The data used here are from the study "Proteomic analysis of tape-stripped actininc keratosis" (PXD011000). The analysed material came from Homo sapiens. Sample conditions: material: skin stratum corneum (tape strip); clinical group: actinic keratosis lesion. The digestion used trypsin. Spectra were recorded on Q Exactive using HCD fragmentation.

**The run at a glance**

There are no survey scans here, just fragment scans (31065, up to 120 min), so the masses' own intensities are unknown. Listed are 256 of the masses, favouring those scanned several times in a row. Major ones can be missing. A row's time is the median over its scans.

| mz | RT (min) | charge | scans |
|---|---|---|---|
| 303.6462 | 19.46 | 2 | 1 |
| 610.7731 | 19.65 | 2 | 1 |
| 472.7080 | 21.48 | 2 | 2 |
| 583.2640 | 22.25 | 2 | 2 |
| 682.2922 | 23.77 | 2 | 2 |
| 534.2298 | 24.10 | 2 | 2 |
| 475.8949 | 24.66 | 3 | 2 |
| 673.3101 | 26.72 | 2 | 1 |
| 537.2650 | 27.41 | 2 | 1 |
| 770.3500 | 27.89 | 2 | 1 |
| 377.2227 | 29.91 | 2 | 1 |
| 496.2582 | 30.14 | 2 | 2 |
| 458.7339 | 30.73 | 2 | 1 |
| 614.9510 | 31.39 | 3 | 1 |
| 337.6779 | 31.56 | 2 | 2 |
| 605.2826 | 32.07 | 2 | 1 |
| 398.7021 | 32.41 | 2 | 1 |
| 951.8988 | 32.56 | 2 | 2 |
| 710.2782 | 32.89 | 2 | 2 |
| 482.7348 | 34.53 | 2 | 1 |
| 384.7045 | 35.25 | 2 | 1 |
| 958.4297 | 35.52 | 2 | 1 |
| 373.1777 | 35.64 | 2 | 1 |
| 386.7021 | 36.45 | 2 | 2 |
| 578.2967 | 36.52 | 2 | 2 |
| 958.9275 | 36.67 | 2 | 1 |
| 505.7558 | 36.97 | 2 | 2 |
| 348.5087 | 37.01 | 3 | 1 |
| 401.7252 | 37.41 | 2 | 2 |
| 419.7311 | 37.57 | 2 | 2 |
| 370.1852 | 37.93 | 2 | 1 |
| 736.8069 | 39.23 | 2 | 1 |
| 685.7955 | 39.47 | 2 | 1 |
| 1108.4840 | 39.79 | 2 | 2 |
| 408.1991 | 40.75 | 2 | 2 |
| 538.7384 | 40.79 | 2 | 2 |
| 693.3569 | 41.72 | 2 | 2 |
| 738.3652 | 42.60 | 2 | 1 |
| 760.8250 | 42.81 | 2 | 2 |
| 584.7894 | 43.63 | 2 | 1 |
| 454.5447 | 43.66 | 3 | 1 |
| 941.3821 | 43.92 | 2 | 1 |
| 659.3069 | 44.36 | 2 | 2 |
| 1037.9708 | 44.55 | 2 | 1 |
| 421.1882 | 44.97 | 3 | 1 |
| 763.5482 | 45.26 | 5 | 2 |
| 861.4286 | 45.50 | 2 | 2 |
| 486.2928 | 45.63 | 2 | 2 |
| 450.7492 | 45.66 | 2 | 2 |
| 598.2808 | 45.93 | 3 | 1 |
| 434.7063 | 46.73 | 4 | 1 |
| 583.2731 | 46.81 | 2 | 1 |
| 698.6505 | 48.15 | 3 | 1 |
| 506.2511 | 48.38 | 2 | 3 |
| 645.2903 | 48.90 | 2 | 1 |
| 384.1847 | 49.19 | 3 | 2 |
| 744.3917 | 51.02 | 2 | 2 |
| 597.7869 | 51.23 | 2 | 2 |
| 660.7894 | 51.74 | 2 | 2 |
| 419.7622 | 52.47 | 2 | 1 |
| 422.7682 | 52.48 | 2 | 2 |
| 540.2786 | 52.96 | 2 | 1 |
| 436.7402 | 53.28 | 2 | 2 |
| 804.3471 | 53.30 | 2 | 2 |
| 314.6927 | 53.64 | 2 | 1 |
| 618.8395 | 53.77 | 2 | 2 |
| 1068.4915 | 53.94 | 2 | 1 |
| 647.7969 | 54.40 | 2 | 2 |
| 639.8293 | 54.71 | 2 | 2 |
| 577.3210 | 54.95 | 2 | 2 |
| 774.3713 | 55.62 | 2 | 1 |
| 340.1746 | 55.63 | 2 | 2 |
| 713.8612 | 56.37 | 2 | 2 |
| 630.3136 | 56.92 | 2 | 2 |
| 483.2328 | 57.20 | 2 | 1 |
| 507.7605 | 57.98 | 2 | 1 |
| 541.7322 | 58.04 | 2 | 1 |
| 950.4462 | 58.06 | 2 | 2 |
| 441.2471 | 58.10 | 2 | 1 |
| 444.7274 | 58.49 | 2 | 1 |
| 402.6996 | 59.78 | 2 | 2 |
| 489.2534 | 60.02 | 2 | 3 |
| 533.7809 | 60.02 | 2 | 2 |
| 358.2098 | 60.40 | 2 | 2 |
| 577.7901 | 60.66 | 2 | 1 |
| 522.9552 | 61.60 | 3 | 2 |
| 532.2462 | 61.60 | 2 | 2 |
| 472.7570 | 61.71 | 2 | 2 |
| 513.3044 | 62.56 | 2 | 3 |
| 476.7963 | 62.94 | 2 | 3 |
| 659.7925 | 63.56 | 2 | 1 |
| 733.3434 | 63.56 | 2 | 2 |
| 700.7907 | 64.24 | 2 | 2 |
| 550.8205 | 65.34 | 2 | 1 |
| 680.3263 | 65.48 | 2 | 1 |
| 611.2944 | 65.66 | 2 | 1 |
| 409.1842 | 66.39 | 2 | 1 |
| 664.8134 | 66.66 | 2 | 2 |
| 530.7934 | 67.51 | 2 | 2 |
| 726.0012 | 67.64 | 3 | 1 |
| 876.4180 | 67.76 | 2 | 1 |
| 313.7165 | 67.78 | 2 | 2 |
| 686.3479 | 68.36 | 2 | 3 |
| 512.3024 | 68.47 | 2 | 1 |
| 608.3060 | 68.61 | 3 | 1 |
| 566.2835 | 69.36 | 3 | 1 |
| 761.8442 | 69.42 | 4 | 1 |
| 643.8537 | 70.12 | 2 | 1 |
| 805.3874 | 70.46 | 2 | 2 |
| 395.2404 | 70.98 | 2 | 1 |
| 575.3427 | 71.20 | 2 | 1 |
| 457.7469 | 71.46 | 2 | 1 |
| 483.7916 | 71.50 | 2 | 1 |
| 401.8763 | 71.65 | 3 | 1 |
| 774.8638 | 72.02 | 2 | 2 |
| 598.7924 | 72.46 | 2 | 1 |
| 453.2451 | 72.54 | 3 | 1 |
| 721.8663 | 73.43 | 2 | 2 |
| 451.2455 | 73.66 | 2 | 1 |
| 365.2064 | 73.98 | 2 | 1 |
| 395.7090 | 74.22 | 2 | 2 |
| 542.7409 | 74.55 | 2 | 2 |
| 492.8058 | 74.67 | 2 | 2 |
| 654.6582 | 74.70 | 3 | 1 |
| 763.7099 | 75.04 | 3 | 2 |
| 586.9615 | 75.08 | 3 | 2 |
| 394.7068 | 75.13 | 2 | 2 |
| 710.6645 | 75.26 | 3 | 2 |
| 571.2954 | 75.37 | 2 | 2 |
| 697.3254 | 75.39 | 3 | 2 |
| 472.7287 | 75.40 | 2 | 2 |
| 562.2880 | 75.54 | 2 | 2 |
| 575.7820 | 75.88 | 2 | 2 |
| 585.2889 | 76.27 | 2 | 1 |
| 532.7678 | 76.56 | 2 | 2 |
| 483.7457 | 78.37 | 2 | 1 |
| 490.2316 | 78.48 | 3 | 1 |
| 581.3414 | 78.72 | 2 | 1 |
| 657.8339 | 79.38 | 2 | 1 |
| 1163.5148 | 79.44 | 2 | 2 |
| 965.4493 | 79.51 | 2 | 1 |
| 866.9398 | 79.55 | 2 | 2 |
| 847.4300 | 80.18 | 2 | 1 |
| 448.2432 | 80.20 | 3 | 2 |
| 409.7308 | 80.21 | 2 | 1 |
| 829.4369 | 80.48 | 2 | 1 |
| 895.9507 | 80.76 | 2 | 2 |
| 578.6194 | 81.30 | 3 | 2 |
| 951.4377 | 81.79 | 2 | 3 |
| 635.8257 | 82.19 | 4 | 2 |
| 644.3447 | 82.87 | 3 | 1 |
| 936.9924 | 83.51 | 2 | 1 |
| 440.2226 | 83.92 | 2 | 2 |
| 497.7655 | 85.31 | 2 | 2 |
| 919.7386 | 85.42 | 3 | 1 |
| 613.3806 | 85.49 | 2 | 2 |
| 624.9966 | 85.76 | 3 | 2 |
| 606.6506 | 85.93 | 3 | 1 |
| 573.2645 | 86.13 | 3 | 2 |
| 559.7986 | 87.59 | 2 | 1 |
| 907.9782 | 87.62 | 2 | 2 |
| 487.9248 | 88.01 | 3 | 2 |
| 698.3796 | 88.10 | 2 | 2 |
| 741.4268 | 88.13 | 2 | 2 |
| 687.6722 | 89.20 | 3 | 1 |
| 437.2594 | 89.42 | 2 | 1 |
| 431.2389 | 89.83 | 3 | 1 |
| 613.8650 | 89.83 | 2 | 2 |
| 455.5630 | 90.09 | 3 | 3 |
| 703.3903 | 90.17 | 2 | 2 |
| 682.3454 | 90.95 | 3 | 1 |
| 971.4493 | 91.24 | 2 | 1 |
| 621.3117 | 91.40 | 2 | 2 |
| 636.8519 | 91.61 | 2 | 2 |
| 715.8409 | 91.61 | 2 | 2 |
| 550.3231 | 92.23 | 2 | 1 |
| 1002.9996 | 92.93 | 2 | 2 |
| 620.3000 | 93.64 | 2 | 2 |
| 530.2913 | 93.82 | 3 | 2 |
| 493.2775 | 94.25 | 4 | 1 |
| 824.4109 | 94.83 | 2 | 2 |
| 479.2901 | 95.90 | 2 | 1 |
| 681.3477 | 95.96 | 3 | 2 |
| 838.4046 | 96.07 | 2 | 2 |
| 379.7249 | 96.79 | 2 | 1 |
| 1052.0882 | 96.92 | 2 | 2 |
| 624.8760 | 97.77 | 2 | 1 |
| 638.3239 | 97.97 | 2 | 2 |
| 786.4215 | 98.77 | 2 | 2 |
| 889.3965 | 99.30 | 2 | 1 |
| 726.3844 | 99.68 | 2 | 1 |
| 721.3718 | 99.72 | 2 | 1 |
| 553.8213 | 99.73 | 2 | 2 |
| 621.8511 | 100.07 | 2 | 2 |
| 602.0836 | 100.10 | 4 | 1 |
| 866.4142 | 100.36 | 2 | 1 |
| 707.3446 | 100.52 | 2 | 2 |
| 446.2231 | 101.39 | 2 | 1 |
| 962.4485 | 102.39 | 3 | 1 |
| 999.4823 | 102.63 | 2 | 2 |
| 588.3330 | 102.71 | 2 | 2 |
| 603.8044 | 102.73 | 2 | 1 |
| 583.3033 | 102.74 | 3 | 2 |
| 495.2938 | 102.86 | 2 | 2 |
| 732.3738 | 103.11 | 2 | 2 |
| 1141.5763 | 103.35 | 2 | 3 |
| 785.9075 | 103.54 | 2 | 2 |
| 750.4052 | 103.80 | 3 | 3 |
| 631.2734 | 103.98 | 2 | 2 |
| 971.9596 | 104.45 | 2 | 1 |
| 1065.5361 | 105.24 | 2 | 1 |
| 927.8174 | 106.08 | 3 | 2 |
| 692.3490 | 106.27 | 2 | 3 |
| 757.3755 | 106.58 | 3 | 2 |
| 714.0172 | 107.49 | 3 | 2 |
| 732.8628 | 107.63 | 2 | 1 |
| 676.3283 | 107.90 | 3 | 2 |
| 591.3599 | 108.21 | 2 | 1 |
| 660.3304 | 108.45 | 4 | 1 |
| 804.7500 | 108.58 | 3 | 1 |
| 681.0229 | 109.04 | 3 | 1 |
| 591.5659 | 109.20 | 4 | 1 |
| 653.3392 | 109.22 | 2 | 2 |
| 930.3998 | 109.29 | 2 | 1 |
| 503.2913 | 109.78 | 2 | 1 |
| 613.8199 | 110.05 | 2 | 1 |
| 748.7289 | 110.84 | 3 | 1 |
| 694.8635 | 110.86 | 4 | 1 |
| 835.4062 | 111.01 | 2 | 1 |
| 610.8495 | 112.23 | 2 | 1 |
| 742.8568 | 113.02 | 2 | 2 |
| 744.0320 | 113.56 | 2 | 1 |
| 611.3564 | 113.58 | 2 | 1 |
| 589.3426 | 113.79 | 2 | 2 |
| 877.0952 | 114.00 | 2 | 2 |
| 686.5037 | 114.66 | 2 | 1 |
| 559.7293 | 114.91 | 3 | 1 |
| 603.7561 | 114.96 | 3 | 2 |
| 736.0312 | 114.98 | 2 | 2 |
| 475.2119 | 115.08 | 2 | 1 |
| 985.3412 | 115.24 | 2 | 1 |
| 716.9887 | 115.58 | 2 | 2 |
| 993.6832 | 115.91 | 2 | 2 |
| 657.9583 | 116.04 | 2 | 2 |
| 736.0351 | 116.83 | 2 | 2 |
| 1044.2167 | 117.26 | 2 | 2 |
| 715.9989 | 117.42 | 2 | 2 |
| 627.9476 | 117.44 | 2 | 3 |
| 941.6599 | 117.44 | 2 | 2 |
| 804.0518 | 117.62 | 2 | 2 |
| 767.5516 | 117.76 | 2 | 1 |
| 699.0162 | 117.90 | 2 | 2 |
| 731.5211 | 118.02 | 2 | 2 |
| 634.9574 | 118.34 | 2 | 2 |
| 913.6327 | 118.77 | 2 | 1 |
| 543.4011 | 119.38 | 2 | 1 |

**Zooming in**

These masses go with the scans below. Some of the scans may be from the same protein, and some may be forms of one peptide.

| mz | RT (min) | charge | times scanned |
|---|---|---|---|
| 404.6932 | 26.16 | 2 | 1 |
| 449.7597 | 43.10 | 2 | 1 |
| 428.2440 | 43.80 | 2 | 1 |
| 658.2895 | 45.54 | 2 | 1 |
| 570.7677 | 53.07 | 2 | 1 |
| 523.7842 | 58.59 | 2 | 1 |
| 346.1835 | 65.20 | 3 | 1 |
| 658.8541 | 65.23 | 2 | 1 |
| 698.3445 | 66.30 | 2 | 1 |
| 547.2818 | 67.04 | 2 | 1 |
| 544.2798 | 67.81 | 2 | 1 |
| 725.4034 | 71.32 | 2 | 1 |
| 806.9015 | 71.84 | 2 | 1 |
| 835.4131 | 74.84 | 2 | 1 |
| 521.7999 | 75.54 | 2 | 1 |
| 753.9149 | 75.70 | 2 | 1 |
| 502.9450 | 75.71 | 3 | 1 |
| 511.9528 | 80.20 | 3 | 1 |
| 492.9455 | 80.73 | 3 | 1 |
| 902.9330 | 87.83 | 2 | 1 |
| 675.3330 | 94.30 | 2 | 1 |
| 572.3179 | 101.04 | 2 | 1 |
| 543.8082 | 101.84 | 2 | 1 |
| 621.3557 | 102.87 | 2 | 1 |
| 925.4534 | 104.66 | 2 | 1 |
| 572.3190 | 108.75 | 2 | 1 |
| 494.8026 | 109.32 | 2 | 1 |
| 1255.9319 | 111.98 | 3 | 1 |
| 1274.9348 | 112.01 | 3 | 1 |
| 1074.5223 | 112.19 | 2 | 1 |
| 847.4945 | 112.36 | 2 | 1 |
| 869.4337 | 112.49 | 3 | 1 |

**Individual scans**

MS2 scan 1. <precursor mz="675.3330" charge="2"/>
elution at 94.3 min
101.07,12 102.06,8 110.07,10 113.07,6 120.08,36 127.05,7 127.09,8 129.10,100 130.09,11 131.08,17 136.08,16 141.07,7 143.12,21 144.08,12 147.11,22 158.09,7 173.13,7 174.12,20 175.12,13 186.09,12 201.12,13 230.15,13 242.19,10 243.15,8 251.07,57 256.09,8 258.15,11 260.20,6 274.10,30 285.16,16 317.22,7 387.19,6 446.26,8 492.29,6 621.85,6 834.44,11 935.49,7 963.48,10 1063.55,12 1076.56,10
Identified fragments:
* 129.10 = y1-H2O
* 274.10 = b2
* 147.11 = y1
* 131.08 = a1
* 101.07 = immonium Q
* 834.44 = y7
* 130.09 = y1-NH3
* 242.19 = y2-H2O
* 963.48 = y8
* 1076.56 = y9
* 256.09 = b2-H2O
* 446.26 = y4
* 102.06 = immonium E
* 317.22 = y3
* 260.20 = y2
* 387.19 = b3
Peptide candidates:
  (+57.02)-TDLEM(+15.99)QIEGLK (favoured, 65%)
  TD(+57.02)LEM(+15.99)QIEGLK (outside chance, 5%)
  none of these (outside chance, 30%)
The peaks do not settle the modification site.

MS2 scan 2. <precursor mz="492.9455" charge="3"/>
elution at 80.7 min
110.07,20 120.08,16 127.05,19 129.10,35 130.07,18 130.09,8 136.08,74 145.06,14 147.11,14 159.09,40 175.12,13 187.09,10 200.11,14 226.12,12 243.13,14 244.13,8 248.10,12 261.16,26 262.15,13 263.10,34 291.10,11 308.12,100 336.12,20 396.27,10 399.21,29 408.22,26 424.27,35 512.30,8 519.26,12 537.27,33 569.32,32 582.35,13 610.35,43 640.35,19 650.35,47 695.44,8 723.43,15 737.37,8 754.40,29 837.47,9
Identified fragments:
* 610.35 = b5
* 159.09 = immonium W
* 424.27 = b4
* 569.32 = y5
* 399.21 = y3
* 754.40 = y7
* 110.07 = immonium H
* 640.35 = y6
* 723.43 = b6
* 200.11 = y3 2+
* 262.15 = y2
* 175.12 = y1
* 582.35 = a5
* 396.27 = a4
* 837.47 = b7
* 512.30 = y4
* 695.44 = a6
* 737.37 = y7-NH3
Peptide candidates:
  RPAVWLNAGIHSR (secure, 99%)

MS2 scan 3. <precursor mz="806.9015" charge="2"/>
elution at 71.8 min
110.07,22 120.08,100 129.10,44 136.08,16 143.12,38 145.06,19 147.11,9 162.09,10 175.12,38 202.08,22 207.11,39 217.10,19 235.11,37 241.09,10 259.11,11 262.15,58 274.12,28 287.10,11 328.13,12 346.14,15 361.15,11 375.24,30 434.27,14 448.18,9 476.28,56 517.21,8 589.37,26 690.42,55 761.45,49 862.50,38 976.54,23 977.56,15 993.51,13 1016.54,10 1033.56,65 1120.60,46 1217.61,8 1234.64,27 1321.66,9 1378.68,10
Identified fragments:
* 120.08 = immonium F
* 1033.56 = y10
* 262.15 = y2
* 476.28 = y4
* 690.42 = y6
* 761.45 = y7
* 1120.60 = y11
* 207.11 = a2
* 862.50 = y8
* 175.12 = y1
* 235.11 = b2
* 375.24 = y3
* 274.12 = b3-H2O
* 1234.64 = y12
* 589.37 = y5
* 976.54 = y9
* 202.08 = int(SN)
* 217.10 = b2-H2O
* 145.06 = int(SG)
* 346.14 = int(SGSN)
* 361.15 = b4-H2O
* 259.11 = int(GSN)
* 241.09 = int(GSN-H2O)
* 1016.54 = y10-NH3
* 1217.61 = y12-NH3
Peptide candidates:
  FSGSNSGNTATLTISR (secure, 99%)

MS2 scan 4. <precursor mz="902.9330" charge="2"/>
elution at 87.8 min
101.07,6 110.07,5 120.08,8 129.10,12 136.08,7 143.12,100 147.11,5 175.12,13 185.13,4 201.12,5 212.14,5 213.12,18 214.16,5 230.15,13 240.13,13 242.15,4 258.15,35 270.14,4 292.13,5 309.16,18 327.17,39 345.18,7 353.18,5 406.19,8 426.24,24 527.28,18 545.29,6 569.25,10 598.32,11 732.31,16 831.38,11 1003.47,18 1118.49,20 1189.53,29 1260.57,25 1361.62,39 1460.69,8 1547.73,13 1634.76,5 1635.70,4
Identified fragments:
* 143.12 = a1
* 1361.62 = y12
* 327.17 = b3-H2O
* 258.15 = b2
* 1189.53 = y10
* 1260.57 = y11
* 426.24 = b4-H2O
* 1118.49 = y9
* 1003.47 = y8
* 527.28 = b5-H2O
* 732.31 = y5
* 230.15 = a2
* 175.12 = y1
* 1547.73 = y14
* 240.13 = b2-H2O
* 831.38 = y6
* 598.32 = b6-H2O
* 569.25 = y4
* 1460.69 = y13
* 406.19 = y3
* 345.18 = b3
* 136.08 = immonium Y
* 545.29 = b5
* 1634.76 = y15
* 201.12 = int(VT)
Peptide candidates:
  (+57.02)-LSSVTAADTAVYYC(+57.02)AR (probable, 85%)
  none of these (outside chance, 15%)

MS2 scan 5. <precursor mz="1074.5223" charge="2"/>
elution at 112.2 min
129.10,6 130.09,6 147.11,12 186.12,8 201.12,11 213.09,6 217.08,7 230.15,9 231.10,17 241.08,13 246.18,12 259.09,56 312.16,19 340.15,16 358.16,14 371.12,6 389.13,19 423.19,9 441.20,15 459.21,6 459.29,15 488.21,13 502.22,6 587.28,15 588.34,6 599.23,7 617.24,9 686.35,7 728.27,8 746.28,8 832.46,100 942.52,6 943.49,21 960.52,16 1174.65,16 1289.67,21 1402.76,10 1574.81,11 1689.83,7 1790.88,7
Identified fragments:
* 832.46 = y7
* 259.09 = b2
* 943.49 = y8-NH3
* 1289.67 = y11
* 389.13 = int(TDGD)
* 231.10 = a2
* 340.15 = b3-H2O
* 1174.65 = y10
* 960.52 = y8
* 459.29 = y4
* 441.20 = b4-H2O
* 587.28 = int(PFENV)
* 358.16 = b3
* 241.08 = b2-H2O
* 147.11 = y1
* 246.18 = y2
* 201.12 = int(VT)
* 1574.81 = y14
* 1402.76 = y12
* 728.27 = b7-H2O
* 746.28 = b7
* 1689.83 = y15
* 217.08 = int(TD)
* 686.35 = int(PFENVV)
* 1790.88 = y16
* 130.09 = y1-NH3
* 588.34 = y5
* 459.21 = b4
* 129.10 = y1-H2O
Peptide candidates:
  EEVTDGDLDTLQPFENVVK (secure, 99%)

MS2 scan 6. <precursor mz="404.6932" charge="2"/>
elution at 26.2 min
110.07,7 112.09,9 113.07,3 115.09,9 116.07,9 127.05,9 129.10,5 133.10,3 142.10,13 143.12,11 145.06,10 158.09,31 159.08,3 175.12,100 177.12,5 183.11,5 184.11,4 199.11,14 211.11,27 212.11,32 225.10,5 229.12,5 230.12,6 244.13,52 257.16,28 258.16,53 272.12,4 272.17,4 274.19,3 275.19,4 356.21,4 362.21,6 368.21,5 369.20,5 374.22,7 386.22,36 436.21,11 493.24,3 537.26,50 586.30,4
Identified fragments: nothing assigned
Peptide candidates: no peptide assigned

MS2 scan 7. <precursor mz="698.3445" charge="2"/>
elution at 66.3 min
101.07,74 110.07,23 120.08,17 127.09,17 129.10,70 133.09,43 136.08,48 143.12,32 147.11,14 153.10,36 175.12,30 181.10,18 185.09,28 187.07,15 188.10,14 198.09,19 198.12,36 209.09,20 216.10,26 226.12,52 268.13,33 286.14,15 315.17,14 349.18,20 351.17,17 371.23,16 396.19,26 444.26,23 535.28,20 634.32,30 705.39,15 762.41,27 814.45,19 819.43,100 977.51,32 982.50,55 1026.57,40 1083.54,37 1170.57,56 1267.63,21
Identified fragments:
* 819.43 = y9
* 101.07 = a1
* 1170.57 = y12
* 982.50 = y10
* 226.12 = b2
* 136.08 = immonium Y
* 1083.54 = y11
* 198.12 = a2
* 268.13 = int(PST-H2O)
* 634.32 = y13 2+
* 175.12 = y1
* 185.09 = int(PS)
* 762.41 = y8
* 396.19 = b4-H2O
* 1267.63 = y13
* 535.28 = y5
* 349.18 = y3
* 286.14 = int(PST)
* 705.39 = y7
* 315.17 = int(GGLS)
Peptide candidates:
  (+57.02)-APSTYGGGLSVSSR (favoured, 65%)
  none of these (outside chance, 35%)

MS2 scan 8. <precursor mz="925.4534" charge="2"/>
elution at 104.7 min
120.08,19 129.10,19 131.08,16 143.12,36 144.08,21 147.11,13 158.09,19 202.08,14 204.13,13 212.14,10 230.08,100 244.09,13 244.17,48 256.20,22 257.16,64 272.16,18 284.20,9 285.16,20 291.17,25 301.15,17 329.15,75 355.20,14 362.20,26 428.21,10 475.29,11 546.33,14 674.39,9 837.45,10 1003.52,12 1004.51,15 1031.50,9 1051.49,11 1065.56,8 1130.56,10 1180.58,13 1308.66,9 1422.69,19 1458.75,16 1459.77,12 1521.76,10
Identified fragments:
* 230.08 = b2
* 329.15 = b3
* 362.20 = y4
* 291.17 = y3
* 129.10 = y1-H2O
* 1422.69 = y13
* 272.16 = int(LAS)
* 301.15 = a3
* 202.08 = a2
* 546.33 = y6
* 244.09 = int(QD)
* 147.11 = y1
* 204.13 = y2
* 1180.58 = y11
* 475.29 = y5
* 837.45 = y8
* 428.21 = b4
* 1521.76 = y14
* 674.39 = y7
* 1308.66 = y12
* 1065.56 = y10
Peptide candidates:
  (+57.02)-GDVVNQDDLYQALASGK (favoured, 70%)
  none of these (outside chance, 30%)

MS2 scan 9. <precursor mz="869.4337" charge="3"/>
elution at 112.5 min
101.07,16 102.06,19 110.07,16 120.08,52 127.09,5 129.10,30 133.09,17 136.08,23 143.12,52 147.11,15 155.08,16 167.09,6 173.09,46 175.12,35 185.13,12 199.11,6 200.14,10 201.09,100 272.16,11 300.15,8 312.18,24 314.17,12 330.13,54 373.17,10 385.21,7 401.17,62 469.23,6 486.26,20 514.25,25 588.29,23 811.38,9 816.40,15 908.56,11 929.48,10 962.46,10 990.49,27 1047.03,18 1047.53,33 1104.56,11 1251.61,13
Identified fragments:
* 201.09 = b2
* 401.17 = b4
* 330.13 = b3
* 120.08 = immonium F
* 173.09 = a2
* 175.12 = y1
* 1047.53 = y18 2+ iso1
* 990.49 = y17 2+
* 514.25 = b5
* 312.18 = y2
* 588.29 = y4
* 486.26 = a5
* 102.06 = immonium E
* 1047.03 = y18 2+
* 101.07 = immonium Q
* 110.07 = immonium H
* 816.40 = y6
* 1251.61 = y10
* 314.17 = int(EAI)
* 185.13 = int(AI)
* 272.16 = int(IGT)
* 929.48 = y7
* 373.17 = a4
Peptide candidates:
  AEEAIIGTDVLQDHNAILDFEHR (secure, 99%)

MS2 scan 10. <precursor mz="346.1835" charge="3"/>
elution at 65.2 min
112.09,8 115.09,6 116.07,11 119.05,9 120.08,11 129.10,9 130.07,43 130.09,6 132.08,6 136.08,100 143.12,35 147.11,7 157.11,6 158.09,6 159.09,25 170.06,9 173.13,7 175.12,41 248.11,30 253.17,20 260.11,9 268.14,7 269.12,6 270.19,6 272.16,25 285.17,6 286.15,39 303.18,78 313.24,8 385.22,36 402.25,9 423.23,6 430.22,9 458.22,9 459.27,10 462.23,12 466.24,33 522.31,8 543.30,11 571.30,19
Identified fragments:
* 136.08 = immonium Y
* 303.18 = y2
* 175.12 = y1
* 286.15 = b4 2+
* 385.22 = b3
* 466.24 = y3
* 159.09 = immonium W
* 253.17 = b2-NH3
* 571.30 = b4
* 462.23 = y6 2+
* 543.30 = a4
* 458.22 = int(RDW)
* 112.09 = immonium R-NH3
* 285.17 = y2-H2O
* 270.19 = b2
* 158.09 = y1-NH3
* 157.11 = y1-H2O
Peptide candidates:
  IRDWYQR (secure, 99%)

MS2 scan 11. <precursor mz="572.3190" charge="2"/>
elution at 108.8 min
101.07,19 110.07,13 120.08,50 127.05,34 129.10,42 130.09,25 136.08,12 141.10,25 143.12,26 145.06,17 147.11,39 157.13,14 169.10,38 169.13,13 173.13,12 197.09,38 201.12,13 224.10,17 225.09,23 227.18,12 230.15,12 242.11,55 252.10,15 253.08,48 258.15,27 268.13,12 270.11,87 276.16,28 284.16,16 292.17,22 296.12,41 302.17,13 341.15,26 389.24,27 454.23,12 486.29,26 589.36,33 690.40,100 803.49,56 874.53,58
Identified fragments:
* 690.40 = y6
* 270.11 = b2
* 874.53 = y8
* 803.49 = y7
* 242.11 = a2
* 129.10 = y1-H2O
* 147.11 = y1
* 169.10 = int(PA)
* 589.36 = y5
* 276.16 = y2
* 389.24 = y3
* 258.15 = y2-H2O
* 341.15 = b3
* 486.29 = y9 2+
* 130.09 = y1-NH3
* 141.10 = int(PA-CO)
* 145.06 = a1
* 284.16 = int(ITS-H2O)
* 252.10 = b2-H2O
* 201.12 = int(SI)
* 302.17 = int(ITS)
* 454.23 = b4
* 227.18 = int(IL)
* 173.13 = int(SI-CO)
Peptide candidates:
  (+57.02)-DPAITSILEK (favoured, 75%)
  D(+57.02)PAITSILEK (outside chance, 15%)
The peaks do not settle the modification site.

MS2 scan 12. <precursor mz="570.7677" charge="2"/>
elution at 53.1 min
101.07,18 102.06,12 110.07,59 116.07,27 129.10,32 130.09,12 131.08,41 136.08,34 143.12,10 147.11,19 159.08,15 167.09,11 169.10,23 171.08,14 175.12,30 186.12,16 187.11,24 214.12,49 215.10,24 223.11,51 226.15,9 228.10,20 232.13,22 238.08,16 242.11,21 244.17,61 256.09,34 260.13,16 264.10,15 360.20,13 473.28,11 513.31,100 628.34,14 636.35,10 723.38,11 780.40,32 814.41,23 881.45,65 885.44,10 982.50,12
Identified fragments: nothing assigned
Peptide candidates: unknown

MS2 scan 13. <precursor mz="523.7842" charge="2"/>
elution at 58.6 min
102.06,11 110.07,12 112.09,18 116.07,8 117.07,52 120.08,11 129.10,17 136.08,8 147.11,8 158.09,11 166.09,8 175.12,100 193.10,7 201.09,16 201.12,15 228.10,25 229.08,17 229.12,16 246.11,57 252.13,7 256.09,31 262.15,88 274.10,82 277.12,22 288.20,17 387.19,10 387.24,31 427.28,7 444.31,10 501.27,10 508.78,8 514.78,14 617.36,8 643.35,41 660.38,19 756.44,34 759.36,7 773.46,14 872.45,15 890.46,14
Identified fragments:
* 175.12 = y1
* 274.10 = b2
* 246.11 = a2
* 117.07 = a1
* 643.35 = y5-NH3
* 756.44 = y6-NH3
* 256.09 = b2-H2O
* 387.24 = y6 2+
* 660.38 = y5
* 112.09 = immonium R-NH3
* 201.12 = int(IS)
* 872.45 = b7
* 514.78 = precursor-H2O 2+
* 773.46 = y6
* 102.06 = immonium E
* 158.09 = y1-NH3
* 444.31 = y3
* 387.19 = b3
* 427.28 = y3-NH3
Peptide candidates:
  (+57.02)-SEISELRR (uncertain, 45%)
  SE(+57.02)ISELRR (outside chance, 5%)
  none of these (uncertain, 50%)
The peaks do not settle the modification site.

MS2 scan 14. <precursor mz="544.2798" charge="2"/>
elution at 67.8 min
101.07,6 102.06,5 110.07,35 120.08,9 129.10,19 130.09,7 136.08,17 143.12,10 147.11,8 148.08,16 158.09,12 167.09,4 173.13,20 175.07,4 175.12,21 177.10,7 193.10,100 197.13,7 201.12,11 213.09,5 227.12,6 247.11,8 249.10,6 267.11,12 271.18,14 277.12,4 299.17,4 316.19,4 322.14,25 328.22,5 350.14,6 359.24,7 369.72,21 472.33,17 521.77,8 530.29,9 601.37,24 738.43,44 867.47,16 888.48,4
Identified fragments:
* 193.10 = a1
* 738.43 = y6
* 110.07 = immonium H
* 322.14 = a2
* 601.37 = y5
* 369.72 = y6 2+
* 175.12 = y1
* 136.08 = immonium Y
* 472.33 = y4
* 867.47 = y7
* 271.18 = y2-NH3
* 267.11 = int(EH)
* 158.09 = y1-NH3
* 359.24 = y3
* 350.14 = b2
* 249.10 = int(EH-H2O)
* 102.06 = immonium E
Peptide candidates:
  (+57.02)-YEHELALR (probable, 90%)

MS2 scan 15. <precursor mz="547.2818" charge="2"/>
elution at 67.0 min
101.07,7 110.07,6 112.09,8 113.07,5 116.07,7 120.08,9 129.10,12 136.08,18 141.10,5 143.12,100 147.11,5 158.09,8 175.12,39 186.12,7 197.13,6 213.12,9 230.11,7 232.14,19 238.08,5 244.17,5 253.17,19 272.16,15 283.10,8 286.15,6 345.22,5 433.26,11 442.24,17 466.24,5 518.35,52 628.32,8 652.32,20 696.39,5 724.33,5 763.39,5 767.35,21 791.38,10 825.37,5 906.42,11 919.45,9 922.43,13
Relative to scan 10, this peptide measures about 57.02 Da heavier. The peaks in common include scan 10's y1 and y3. Moved by the same mass: that scan's b3 to 442.24, b4 to 628.32.
Identified fragments:
* 143.12 = a1
* 175.12 = y1
* 767.35 = y5
* 652.32 = y4
* 136.08 = immonium Y
* 442.24 = b3
* 906.42 = y6-NH3
* 791.38 = b5
* 919.45 = b6
* 158.09 = y1-NH3
* 112.09 = immonium R-NH3
* 628.32 = b4
* 101.07 = immonium Q
* 286.15 = y2-NH3
* 466.24 = y3
* 763.39 = a5
Peptide candidates:
  (+57.02)-IRDWYQR (favoured, 65%)
  none of these (outside chance, 35%)

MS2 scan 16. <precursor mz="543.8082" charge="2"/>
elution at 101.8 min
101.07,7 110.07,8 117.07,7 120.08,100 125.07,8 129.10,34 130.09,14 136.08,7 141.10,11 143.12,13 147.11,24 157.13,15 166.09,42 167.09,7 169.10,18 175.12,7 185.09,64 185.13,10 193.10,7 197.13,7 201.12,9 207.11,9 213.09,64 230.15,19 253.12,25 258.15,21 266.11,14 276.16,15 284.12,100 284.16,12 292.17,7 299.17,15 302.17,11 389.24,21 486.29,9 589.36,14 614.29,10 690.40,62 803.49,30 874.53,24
Identified fragments:
* 284.12 = b3
* 185.09 = a2
* 213.09 = b2
* 690.40 = y6
* 129.10 = y1-H2O
* 803.49 = y7
* 147.11 = y1
* 874.53 = y8
* 389.24 = y3
* 258.15 = y2-H2O
* 169.10 = int(PA)
* 276.16 = y2
* 157.13 = int(AI-CO)
* 266.11 = b3-H2O
* 130.09 = y1-NH3
* 589.36 = y5
* 284.16 = int(ITS-H2O)
* 302.17 = int(ITS)
* 141.10 = int(PA-CO)
* 185.13 = int(AI)
* 486.29 = y9 2+
* 201.12 = int(SI)
Peptide candidates:
  DPAITSILEK (secure, 99%)

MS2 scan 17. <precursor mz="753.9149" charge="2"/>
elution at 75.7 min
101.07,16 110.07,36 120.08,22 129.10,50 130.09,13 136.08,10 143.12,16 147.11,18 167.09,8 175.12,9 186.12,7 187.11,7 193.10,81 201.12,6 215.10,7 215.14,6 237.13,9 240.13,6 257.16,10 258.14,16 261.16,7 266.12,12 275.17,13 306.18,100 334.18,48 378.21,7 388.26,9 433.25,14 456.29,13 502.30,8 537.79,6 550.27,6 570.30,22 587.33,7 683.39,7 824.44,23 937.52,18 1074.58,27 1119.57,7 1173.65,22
Identified fragments:
* 306.18 = a2
* 193.10 = a1
* 129.10 = y1-H2O
* 334.18 = b2
* 110.07 = immonium H
* 1074.58 = y9
* 824.44 = y7
* 1173.65 = y10
* 570.30 = b4
* 147.11 = y1
* 937.52 = y8
* 258.14 = y2-NH3
* 101.07 = immonium Q
* 433.25 = b3
* 130.09 = y1-NH3
* 275.17 = y2
* 266.12 = int(QH)
* 257.16 = y2-H2O
* 136.08 = immonium Y
* 388.26 = y3
* 237.13 = int(VH)
* 502.30 = y4
* 683.39 = b5
* 587.33 = y10 2+
* 1119.57 = b9
* 537.79 = y9 2+
Peptide candidates:
  (+57.02)-YIVHLGQHNLQK (favoured, 70%)
  none of these (outside chance, 30%)

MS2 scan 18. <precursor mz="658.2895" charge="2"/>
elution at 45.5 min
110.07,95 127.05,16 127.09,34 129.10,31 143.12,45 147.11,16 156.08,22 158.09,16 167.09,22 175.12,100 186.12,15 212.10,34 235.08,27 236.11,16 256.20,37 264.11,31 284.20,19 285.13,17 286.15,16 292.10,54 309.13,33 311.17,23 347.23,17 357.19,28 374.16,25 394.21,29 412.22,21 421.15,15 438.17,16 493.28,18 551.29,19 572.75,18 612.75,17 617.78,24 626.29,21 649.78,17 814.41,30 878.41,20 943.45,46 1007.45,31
Identified fragments:
* 175.12 = y1
* 110.07 = immonium H
* 292.10 = b2-NH3
* 943.45 = y8-CH4SO
* 309.13 = b2
* 1007.45 = y8
* 814.41 = y7-CH4SO
* 626.29 = precursor-CH4SO 2+
* 878.41 = y7
* 572.75 = y9 2+
* 649.78 = precursor-NH3 2+
* 438.17 = b3
* 158.09 = y1-NH3
* 421.15 = b3-NH3
Peptide candidates:
  (+57.02)-NHEEEM(+15.99)NALR (outside chance, 30%)
  NH(+57.02)EEEM(+15.99)NALR (outside chance, 5%)
  none of these (favoured, 65%)
The peaks do not settle the modification site.

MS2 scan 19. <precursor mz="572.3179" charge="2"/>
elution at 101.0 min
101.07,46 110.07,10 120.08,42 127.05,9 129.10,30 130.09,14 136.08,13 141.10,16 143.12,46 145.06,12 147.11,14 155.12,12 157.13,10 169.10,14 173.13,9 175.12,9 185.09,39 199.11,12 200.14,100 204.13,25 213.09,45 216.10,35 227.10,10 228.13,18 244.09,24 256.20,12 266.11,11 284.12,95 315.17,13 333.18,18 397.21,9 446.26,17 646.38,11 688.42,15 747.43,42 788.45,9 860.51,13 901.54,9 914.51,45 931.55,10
Against scan 16, this peptide measures about 57.02 Da heavier. The peaks in common include scan 16's b2, b3 and y1. Shifted by that mass: that scan's y2 to 333.18, y3 to 446.26, y5 to 646.38, y6 to 747.43, y7 to 860.51.
Identified fragments:
* 284.12 = b3
* 213.09 = b2
* 747.43 = y6
* 185.09 = a2
* 129.10 = y1-H2O
* 333.18 = y2
* 446.26 = y3
* 141.10 = int(PA-CO)
* 169.10 = int(PA)
* 147.11 = y1
* 130.09 = y1-NH3
* 860.51 = y7
* 315.17 = y2-H2O
* 646.38 = y5
* 266.11 = b3-H2O
* 931.55 = y8
* 397.21 = b4
Peptide candidates:
  DPAITSILE(+57.02)K (favoured, 75%)
  none of these (outside chance, 25%)

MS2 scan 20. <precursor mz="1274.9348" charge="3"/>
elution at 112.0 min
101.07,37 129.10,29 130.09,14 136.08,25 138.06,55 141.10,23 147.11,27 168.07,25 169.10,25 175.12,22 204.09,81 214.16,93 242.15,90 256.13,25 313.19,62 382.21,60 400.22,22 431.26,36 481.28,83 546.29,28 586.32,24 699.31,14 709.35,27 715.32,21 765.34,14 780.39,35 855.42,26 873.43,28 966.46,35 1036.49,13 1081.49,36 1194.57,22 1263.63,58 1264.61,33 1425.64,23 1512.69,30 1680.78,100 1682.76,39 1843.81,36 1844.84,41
Identified fragments:
* 1680.78 = y16
* 214.16 = a2
* 242.15 = b2
* 481.28 = b5-H2O
* 313.19 = b3
* 382.21 = b4-H2O
* 1263.63 = b12
* 101.07 = a1
* 431.26 = y4
* 1843.81 = y17
* 1081.49 = y9
* 966.46 = y8
* 780.39 = y7
* 1264.61 = y11-NH3
* 1512.69 = y14
* 129.10 = y1-H2O
* 873.43 = b9
* 546.29 = y5
* 709.35 = y6
* 147.11 = y1
* 855.42 = b9-H2O
* 169.10 = int(PA)
* 256.13 = int(GPT)
* 136.08 = immonium Y
* 586.32 = b6
* 1425.64 = y13
* 141.10 = int(PA-CO)
* 1194.57 = y10
* 400.22 = b4
* 130.09 = y1-NH3
* 1036.49 = b10
Peptide candidates:
  (+57.02)-ALASVSGTEYQVGPTC(+57.02)TTVYPASGSSIDWAYDNGIK (favoured, 75%)
  none of these (outside chance, 25%)

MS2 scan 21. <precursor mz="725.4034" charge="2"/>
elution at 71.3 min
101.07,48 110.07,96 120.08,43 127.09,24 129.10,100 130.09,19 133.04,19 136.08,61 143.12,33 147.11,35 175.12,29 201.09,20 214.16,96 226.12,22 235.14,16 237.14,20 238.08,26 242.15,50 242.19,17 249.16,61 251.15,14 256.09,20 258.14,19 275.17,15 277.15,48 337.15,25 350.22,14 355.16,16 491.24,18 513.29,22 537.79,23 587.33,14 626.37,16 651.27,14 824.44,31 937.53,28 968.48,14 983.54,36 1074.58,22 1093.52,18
Identified fragments:
* 129.10 = y1-H2O
* 214.16 = int(LQ-CO)
* 110.07 = immonium H
* 249.16 = a2
* 136.08 = immonium Y
* 242.15 = int(LQ)
* 277.15 = b2
* 101.07 = immonium Q
* 147.11 = y1
* 824.44 = y7
* 937.53 = y8
* 537.79 = y9 2+
* 513.29 = b4
* 1074.58 = y9
* 237.14 = int(VH)
* 130.09 = y1-NH3
* 258.14 = y2-NH3
* 626.37 = b5
* 275.17 = y2
* 587.33 = y10 2+
* 251.15 = int(HL)
* 350.22 = int(IVH)
Peptide candidates:
  YIVHLGQHNLQK (secure, 99%)

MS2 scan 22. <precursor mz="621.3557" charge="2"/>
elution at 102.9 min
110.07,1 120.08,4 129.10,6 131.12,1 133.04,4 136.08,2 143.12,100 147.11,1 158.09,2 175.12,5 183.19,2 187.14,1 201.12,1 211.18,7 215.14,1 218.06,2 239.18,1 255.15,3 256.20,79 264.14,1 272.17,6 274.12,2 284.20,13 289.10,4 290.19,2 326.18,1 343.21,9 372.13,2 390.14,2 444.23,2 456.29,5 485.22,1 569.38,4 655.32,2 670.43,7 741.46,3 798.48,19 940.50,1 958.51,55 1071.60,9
Identified fragments:
* 143.12 = a1
* 256.20 = a2
* 958.51 = y9
* 798.48 = y8
* 284.20 = b2
* 1071.60 = y10
* 343.21 = y3
* 670.43 = y6
* 272.17 = y2
* 456.29 = y4
* 175.12 = y1
* 133.04 = immonium C(cam)
* 569.38 = y5
* 289.10 = int(C(+57.02)GA)
* 255.15 = y2-NH3
* 741.46 = y7
* 158.09 = y1-NH3
* 444.23 = b3
* 655.32 = b6-H2O
* 218.06 = int(C(+57.02)G)
* 390.14 = int(C(+57.02)GAT)
* 274.12 = int(LC(+57.02))
* 215.14 = int(TL)
* 940.50 = y9-H2O
* 187.14 = int(TL-CO)
* 326.18 = y3-NH3
Peptide candidates:
  (+57.02)-LLC(+57.02)GATLIAPR (probable, 85%)
  none of these (outside chance, 15%)

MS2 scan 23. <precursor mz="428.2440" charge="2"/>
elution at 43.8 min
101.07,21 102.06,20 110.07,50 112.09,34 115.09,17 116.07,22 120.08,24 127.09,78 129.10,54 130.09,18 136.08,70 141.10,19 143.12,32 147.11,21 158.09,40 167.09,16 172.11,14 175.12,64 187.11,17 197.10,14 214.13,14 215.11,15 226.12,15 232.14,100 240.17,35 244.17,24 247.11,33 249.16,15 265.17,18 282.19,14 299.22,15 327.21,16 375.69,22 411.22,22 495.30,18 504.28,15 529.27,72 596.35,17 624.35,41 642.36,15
Identified fragments:
* 232.14 = y2
* 529.27 = y5
* 175.12 = y1
* 624.35 = b5
* 158.09 = y1-NH3
* 112.09 = immonium R-NH3
* 102.06 = immonium E
* 495.30 = b4
* 596.35 = a5
* 327.21 = b2
* 299.22 = a2
* 215.11 = y2-NH3
* 642.36 = y6
* 214.13 = b1
Peptide candidates:
  (+57.02)-RIPAEGR (probable, 85%)
  none of these (outside chance, 15%)

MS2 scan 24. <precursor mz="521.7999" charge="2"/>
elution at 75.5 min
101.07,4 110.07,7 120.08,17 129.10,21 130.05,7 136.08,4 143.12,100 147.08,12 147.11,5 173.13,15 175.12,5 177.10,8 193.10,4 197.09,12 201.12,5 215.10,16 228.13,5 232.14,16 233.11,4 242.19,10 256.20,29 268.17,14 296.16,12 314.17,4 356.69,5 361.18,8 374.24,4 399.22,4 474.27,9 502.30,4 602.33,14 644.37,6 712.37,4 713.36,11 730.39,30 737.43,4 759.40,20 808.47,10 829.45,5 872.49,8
Identified fragments:
* 143.12 = a1
* 256.20 = a2
* 129.10 = y1-H2O
* 759.40 = y8
* 242.19 = y2-H2O
* 872.49 = y9
* 644.37 = y7
* 147.11 = y1
* 502.30 = y5
* 399.22 = b3
* 314.17 = y7-NH3 2+
* 374.24 = y3
Peptide candidates:
  (+57.02)-ILDAAGANLK (favoured, 75%)
  none of these (outside chance, 25%)

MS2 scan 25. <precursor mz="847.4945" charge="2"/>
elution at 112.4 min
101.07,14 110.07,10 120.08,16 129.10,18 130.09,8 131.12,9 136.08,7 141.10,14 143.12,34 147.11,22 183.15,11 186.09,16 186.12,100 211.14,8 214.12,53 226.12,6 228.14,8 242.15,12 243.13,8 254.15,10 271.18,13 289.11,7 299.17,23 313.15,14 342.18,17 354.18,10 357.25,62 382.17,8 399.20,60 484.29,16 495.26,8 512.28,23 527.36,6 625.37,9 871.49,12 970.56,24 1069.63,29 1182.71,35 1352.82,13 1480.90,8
Identified fragments:
* 186.12 = a2
* 357.25 = y3
* 399.20 = b4
* 214.12 = b2
* 1182.71 = y11
* 1069.63 = y10
* 970.56 = y9
* 299.17 = int(QGI)
* 512.28 = b5
* 147.11 = y1
* 129.10 = y1-H2O
* 342.18 = b3
* 186.09 = int(QG)
* 484.29 = a5
* 101.07 = immonium Q
* 1352.82 = y13
* 871.49 = y8
* 183.15 = int(IP-CO)
* 625.37 = b6
* 495.26 = b5-NH3
* 228.14 = int(VQ)
* 211.14 = int(IP)
* 130.09 = y1-NH3
* 382.17 = b4-NH3
* 527.36 = y5
Peptide candidates:
  (+57.02)-GVQGIIVVNTEGIPIK (favoured, 65%)
  none of these (outside chance, 35%)

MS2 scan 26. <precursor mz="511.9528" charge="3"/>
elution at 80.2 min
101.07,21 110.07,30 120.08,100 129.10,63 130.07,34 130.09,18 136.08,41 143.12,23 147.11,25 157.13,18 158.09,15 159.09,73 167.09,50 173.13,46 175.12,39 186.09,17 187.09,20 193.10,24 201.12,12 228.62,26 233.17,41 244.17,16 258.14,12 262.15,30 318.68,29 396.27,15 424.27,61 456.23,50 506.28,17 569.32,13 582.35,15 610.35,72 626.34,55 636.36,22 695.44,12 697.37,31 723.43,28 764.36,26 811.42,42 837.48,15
Relative to scan 2, this peptide measures about 57.02 Da heavier. Shared peaks include scan 2's b4, b5, b6, b7, y1 and y2. Moved by the same mass, divided by the ion's charge: scan 2's y3 to 456.23, y3 2+ to 228.62, y4 to 569.32, y5 to 626.34, y6 to 697.37.
Identified fragments:
* 159.09 = immonium W
* 610.35 = b5
* 424.27 = b4
* 626.34 = y5
* 456.23 = y3
* 811.42 = y7
* 175.12 = y1
* 697.37 = y6
* 262.15 = y2
* 110.07 = immonium H
* 723.43 = b6
* 228.62 = y3 2+
* 506.28 = precursor-NH3 3+
* 186.09 = int(NA)
* 837.48 = b7
* 396.27 = a4
* 158.09 = y1-NH3
* 582.35 = a5
* 569.32 = y4
* 695.44 = a6
Peptide candidates:
  RPAVWLNAGIH(+57.02)SR (probable, 90%)

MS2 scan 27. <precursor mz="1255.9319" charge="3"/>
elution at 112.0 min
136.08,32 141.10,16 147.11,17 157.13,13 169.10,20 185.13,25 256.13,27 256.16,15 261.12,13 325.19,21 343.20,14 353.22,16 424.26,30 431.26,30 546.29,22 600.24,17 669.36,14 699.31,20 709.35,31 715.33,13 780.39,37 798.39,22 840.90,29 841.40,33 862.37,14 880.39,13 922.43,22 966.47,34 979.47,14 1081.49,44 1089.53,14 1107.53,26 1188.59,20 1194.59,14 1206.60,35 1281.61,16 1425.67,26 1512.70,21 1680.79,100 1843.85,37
Identified fragments:
* 1680.79 = y16
* 1081.49 = y9
* 780.39 = y7
* 1843.85 = y17
* 1206.60 = b12
* 966.47 = y8
* 841.40 = y16 2+ iso1
* 136.08 = immonium Y
* 709.35 = y6
* 424.26 = b5-H2O
* 431.26 = y4
* 840.90 = y16 2+
* 256.13 = int(GPT)
* 1107.53 = b11
* 1425.67 = y13
* 185.13 = b2
* 922.43 = y17 2+
* 546.29 = y5
* 798.39 = b9-H2O
* 325.19 = b4-H2O
* 1512.70 = y14
* 1188.59 = b12-H2O
* 169.10 = int(PA)
* 147.11 = y1
* 141.10 = int(PA-CO)
* 1281.61 = y11
* 256.16 = b3
* 343.20 = b4
* 1194.59 = y10
* 979.47 = b10
* 1089.53 = b11-H2O
* 669.36 = b8-H2O
* 261.12 = int(YP)
* 157.13 = a2
Peptide candidates:
  ALASVSGTEYQVGPTC(+57.02)TTVYPASGSSIDWAYDNGIK (secure, 99%)

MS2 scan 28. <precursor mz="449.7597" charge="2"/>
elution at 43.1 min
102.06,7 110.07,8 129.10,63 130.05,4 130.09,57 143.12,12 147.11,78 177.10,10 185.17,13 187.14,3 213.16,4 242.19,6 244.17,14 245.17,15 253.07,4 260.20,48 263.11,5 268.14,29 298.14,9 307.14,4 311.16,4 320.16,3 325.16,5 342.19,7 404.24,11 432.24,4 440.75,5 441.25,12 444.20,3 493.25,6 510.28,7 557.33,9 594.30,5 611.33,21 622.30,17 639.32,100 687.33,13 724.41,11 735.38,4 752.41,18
Identified fragments:
* 639.32 = b5
* 147.11 = y1
* 129.10 = y1-H2O
* 130.09 = y1-NH3
* 260.20 = y2
* 611.33 = a5
* 752.41 = b6
* 622.30 = b5-NH3
* 441.25 = precursor-NH3 2+
* 724.41 = a6
* 557.33 = y5
* 298.14 = int(PAE)
* 102.06 = immonium E
* 510.28 = b4
* 342.19 = b2
* 493.25 = b4-NH3
* 242.19 = y2-H2O
* 440.75 = precursor-H2O 2+
* 325.16 = b2-NH3
* 311.16 = b5-H2O 2+
* 735.38 = b6-NH3
* 320.16 = b5 2+
Peptide candidates:
  (+57.02)-QRPAEIK (uncertain, 45%)
  none of these (uncertain, 55%)

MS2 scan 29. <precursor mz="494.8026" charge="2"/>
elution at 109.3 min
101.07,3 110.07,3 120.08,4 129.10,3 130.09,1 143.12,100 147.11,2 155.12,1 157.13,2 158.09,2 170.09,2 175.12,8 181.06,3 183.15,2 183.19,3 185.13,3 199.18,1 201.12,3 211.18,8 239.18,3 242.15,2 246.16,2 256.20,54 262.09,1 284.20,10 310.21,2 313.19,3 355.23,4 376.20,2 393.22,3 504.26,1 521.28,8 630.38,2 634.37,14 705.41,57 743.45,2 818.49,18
Identified fragments:
* 143.12 = a1
* 705.41 = y6
* 256.20 = a2
* 818.49 = y7
* 634.37 = y5
* 284.20 = b2
* 175.12 = y1
* 521.28 = y4
* 120.08 = immonium F
* 355.23 = b3
* 313.19 = int(ALQ)
* 101.07 = immonium Q
* 393.22 = y3
* 185.13 = int(LA)
* 157.13 = int(LA-CO)
* 376.20 = y3-NH3
* 158.09 = y1-NH3
* 743.45 = b6
* 242.15 = int(LQ)
* 246.16 = y2
* 504.26 = y4-NH3
Peptide candidates:
  (+57.02)-LLALQFAR (probable, 90%)

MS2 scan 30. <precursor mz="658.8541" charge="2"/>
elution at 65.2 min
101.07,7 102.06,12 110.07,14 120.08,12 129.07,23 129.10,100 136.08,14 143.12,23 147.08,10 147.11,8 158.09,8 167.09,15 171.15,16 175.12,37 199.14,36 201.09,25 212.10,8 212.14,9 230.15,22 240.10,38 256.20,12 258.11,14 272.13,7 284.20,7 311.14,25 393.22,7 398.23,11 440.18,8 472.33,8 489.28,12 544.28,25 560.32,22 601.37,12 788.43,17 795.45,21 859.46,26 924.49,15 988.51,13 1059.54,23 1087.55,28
Against scan 14, the neutral mass is about 229.15 Da heavier. Shared peaks include that scan's y1, y4 and y5.
Identified fragments:
* 175.12 = y1
* 1087.55 = y8
* 544.28 = y8 2+
* 230.15 = b2
* 795.45 = y6
* 924.49 = y7
* 136.08 = immonium Y
* 110.07 = immonium H
* 601.37 = y5
* 102.06 = immonium E
* 398.23 = y6 2+
* 212.14 = b2-H2O
* 472.33 = y4
* 158.09 = y1-NH3
* 393.22 = b3
Peptide candidates:
  TKYEH(+57.02)ELALR (probable, 90%)

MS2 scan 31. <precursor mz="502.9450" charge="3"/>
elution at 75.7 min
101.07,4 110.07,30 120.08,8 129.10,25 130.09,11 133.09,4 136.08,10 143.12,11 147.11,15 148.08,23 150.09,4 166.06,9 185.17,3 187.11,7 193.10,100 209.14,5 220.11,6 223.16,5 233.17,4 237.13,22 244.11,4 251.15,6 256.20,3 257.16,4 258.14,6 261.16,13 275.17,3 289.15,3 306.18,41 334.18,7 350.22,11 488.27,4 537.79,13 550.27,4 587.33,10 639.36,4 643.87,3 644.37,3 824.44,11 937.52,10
Against scan 21, the neutral mass is about 57.02 Da heavier. The peaks in common include scan 21's y1, y2, y7, y8, y9 2+ and y10 2+. Moved by the same mass: that scan's b2 to 334.18.
Identified fragments:
* 193.10 = a1
* 306.18 = a2
* 110.07 = immonium H
* 129.10 = y1-H2O
* 237.13 = int(VH)
* 147.11 = y1
* 537.79 = y9 2+
* 350.22 = int(IVH)
* 130.09 = y1-NH3
* 824.44 = y7
* 136.08 = immonium Y
* 937.52 = y8
* 587.33 = y10 2+
* 334.18 = b2
* 258.14 = y2-NH3
* 251.15 = int(HL)
* 209.14 = int(VH-CO)
* 223.16 = int(HL-CO)
* 101.07 = immonium Q
* 257.16 = y2-H2O
* 639.36 = y5
* 644.37 = y11 2+ iso1
* 643.87 = y11 2+
* 275.17 = y2
Peptide candidates:
  (+57.02)-YIVHLGQHNLQK (probable, 85%)
  none of these (outside chance, 15%)

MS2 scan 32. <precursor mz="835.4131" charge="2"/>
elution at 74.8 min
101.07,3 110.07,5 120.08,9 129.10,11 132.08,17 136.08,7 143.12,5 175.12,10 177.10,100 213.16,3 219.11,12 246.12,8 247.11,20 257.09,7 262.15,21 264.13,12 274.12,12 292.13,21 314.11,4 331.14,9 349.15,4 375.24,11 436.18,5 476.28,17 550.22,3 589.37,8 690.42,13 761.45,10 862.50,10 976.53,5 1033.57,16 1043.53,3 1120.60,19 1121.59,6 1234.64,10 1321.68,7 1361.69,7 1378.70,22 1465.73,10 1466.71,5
Relative to scan 3, this peptide measures about 57.02 Da heavier. Shared peaks include that scan's y4, y5, y6, y7, y8, y10, y11 and y12. Moved by the same mass: scan 3's b2 to 292.13.
Identified fragments:
* 177.10 = a1
* 1378.70 = y14
* 262.15 = y2
* 292.13 = b2
* 1120.60 = y11
* 476.28 = y4
* 1033.57 = y10
* 690.42 = y6
* 264.13 = a2
* 274.12 = b2-H2O
* 375.24 = y3
* 761.45 = y7
* 1234.64 = y12
* 175.12 = y1
* 1465.73 = y15
* 862.50 = y8
* 120.08 = immonium F
* 331.14 = b3-H2O
* 589.37 = y5
* 1321.68 = y13
* 436.18 = b4
* 349.15 = b3
* 550.22 = b5
Peptide candidates:
  (+57.02)-FSGSNSGNTATLTISR (favoured, 75%)
  none of these (outside chance, 25%)

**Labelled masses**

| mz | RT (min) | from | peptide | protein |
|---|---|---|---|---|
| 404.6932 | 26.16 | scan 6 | unassigned | - |
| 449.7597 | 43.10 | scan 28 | (+57.02)-QRPAEIK (only a guess) | KRT14 (or a close relative), if the peptide is right |
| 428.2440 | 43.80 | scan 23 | (+57.02)-RIPAEGR | GRHPR |
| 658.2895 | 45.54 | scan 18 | (+57.02)-NHEEEM(+15.99)NALR (only a guess) | KRT14 (or a close relative), if the peptide is right |
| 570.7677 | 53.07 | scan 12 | unassigned | - |
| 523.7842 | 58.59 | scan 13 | (+57.02)-SEISELRR (only a guess) | KRT14 (or a close relative), if the peptide is right |
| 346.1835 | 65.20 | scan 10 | IRDWYQR | KRT16 (or a close relative) |
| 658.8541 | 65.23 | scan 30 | TKYEH(+57.02)ELALR | KRT16 (or a close relative) |
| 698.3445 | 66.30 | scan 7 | (+57.02)-APSTYGGGLSVSSR (uncertain) | KRT16 (or a close relative), if the peptide is right |
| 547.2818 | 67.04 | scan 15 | (+57.02)-IRDWYQR (uncertain) | KRT16 (or a close relative), if the peptide is right |
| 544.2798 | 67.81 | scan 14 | (+57.02)-YEHELALR | KRT16 (or a close relative) |
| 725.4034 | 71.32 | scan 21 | YIVHLGQHNLQK | KLK11 |
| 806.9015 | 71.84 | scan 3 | FSGSNSGNTATLTISR | IGLV3-9 (or a close relative) |
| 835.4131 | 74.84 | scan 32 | (+57.02)-FSGSNSGNTATLTISR (uncertain) | IGLV3-9 (or a close relative), if the peptide is right |
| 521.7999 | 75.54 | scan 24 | (+57.02)-ILDAAGANLK (uncertain) | GRHPR, if the peptide is right |
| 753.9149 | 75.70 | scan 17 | (+57.02)-YIVHLGQHNLQK (uncertain) | KLK11, if the peptide is right |
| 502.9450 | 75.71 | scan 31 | (+57.02)-YIVHLGQHNLQK | KLK11 |
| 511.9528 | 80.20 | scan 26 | RPAVWLNAGIH(+57.02)SR | CPA4 |
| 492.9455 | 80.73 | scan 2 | RPAVWLNAGIHSR | CPA4 |
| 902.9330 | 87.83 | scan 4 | (+57.02)-LSSVTAADTAVYYC(+57.02)AR | IGHV4-31 (or a close relative) |
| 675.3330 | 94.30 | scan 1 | (+57.02)-TDLEM(+15.99)QIEGLK (uncertain) | KRT16 (or a close relative), if the peptide is right |
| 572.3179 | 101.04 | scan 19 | DPAITSILE(+57.02)K (uncertain) | CPA4, if the peptide is right |
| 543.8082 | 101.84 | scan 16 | DPAITSILEK | CPA4 |
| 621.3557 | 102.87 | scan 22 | (+57.02)-LLC(+57.02)GATLIAPR | KLK11 |
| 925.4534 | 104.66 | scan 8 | (+57.02)-GDVVNQDDLYQALASGK (uncertain) | GRHPR, if the peptide is right |
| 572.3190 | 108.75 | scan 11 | (+57.02)-DPAITSILEK (site uncertain) | CPA4 |
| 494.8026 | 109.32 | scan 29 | (+57.02)-LLALQFAR | SDR16C5 |
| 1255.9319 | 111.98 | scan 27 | ALASVSGTEYQVGPTC(+57.02)TTVYPASGSSIDWAYDNGIK | CPA4 |
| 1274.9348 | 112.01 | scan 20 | (+57.02)-ALASVSGTEYQVGPTC(+57.02)TTVYPASGSSIDWAYDNGIK (uncertain) | CPA4, if the peptide is right |
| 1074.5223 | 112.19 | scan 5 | EEVTDGDLDTLQPFENVVK | ASPRV1 |
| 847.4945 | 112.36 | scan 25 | (+57.02)-GVQGIIVVNTEGIPIK (uncertain) | DYNLRB1, if the peptide is right |
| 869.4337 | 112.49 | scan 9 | AEEAIIGTDVLQDHNAILDFEHR | ASPRV1 |

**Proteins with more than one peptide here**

- Scans 2, 11, 16, 26 and 27: 3 peptides of Carboxypeptidase A4 (CPA4, Q9UI42). These scans cover residues 171-183, 205-214 and 341-376 of its 421 residues. Scans 19 and 20 may belong here too.
- Scans 5 and 9: 2 peptides of Retroviral-like aspartic protease 1 (ASPRV1, Q53RT3). These scans cover residues 226-244 and 279-301 of its 343 residues.
- Scans 10, 14 and 30: 3 peptides of Keratin, type I cytoskeletal 16 (KRT16, P08779). These scans cover residues 149-155 and 204-213 of its 473 residues. 1 of the peptides could also come from a close relative. Scans 1, 7 and 15 may belong here too.
- Scans 21, 22 and 31: 2 peptides of Kallikrein-11 (KLK11, Q9UBX7). These scans cover residues 77-87 and 100-111 of its 282 residues. Scan 17 may belong here too.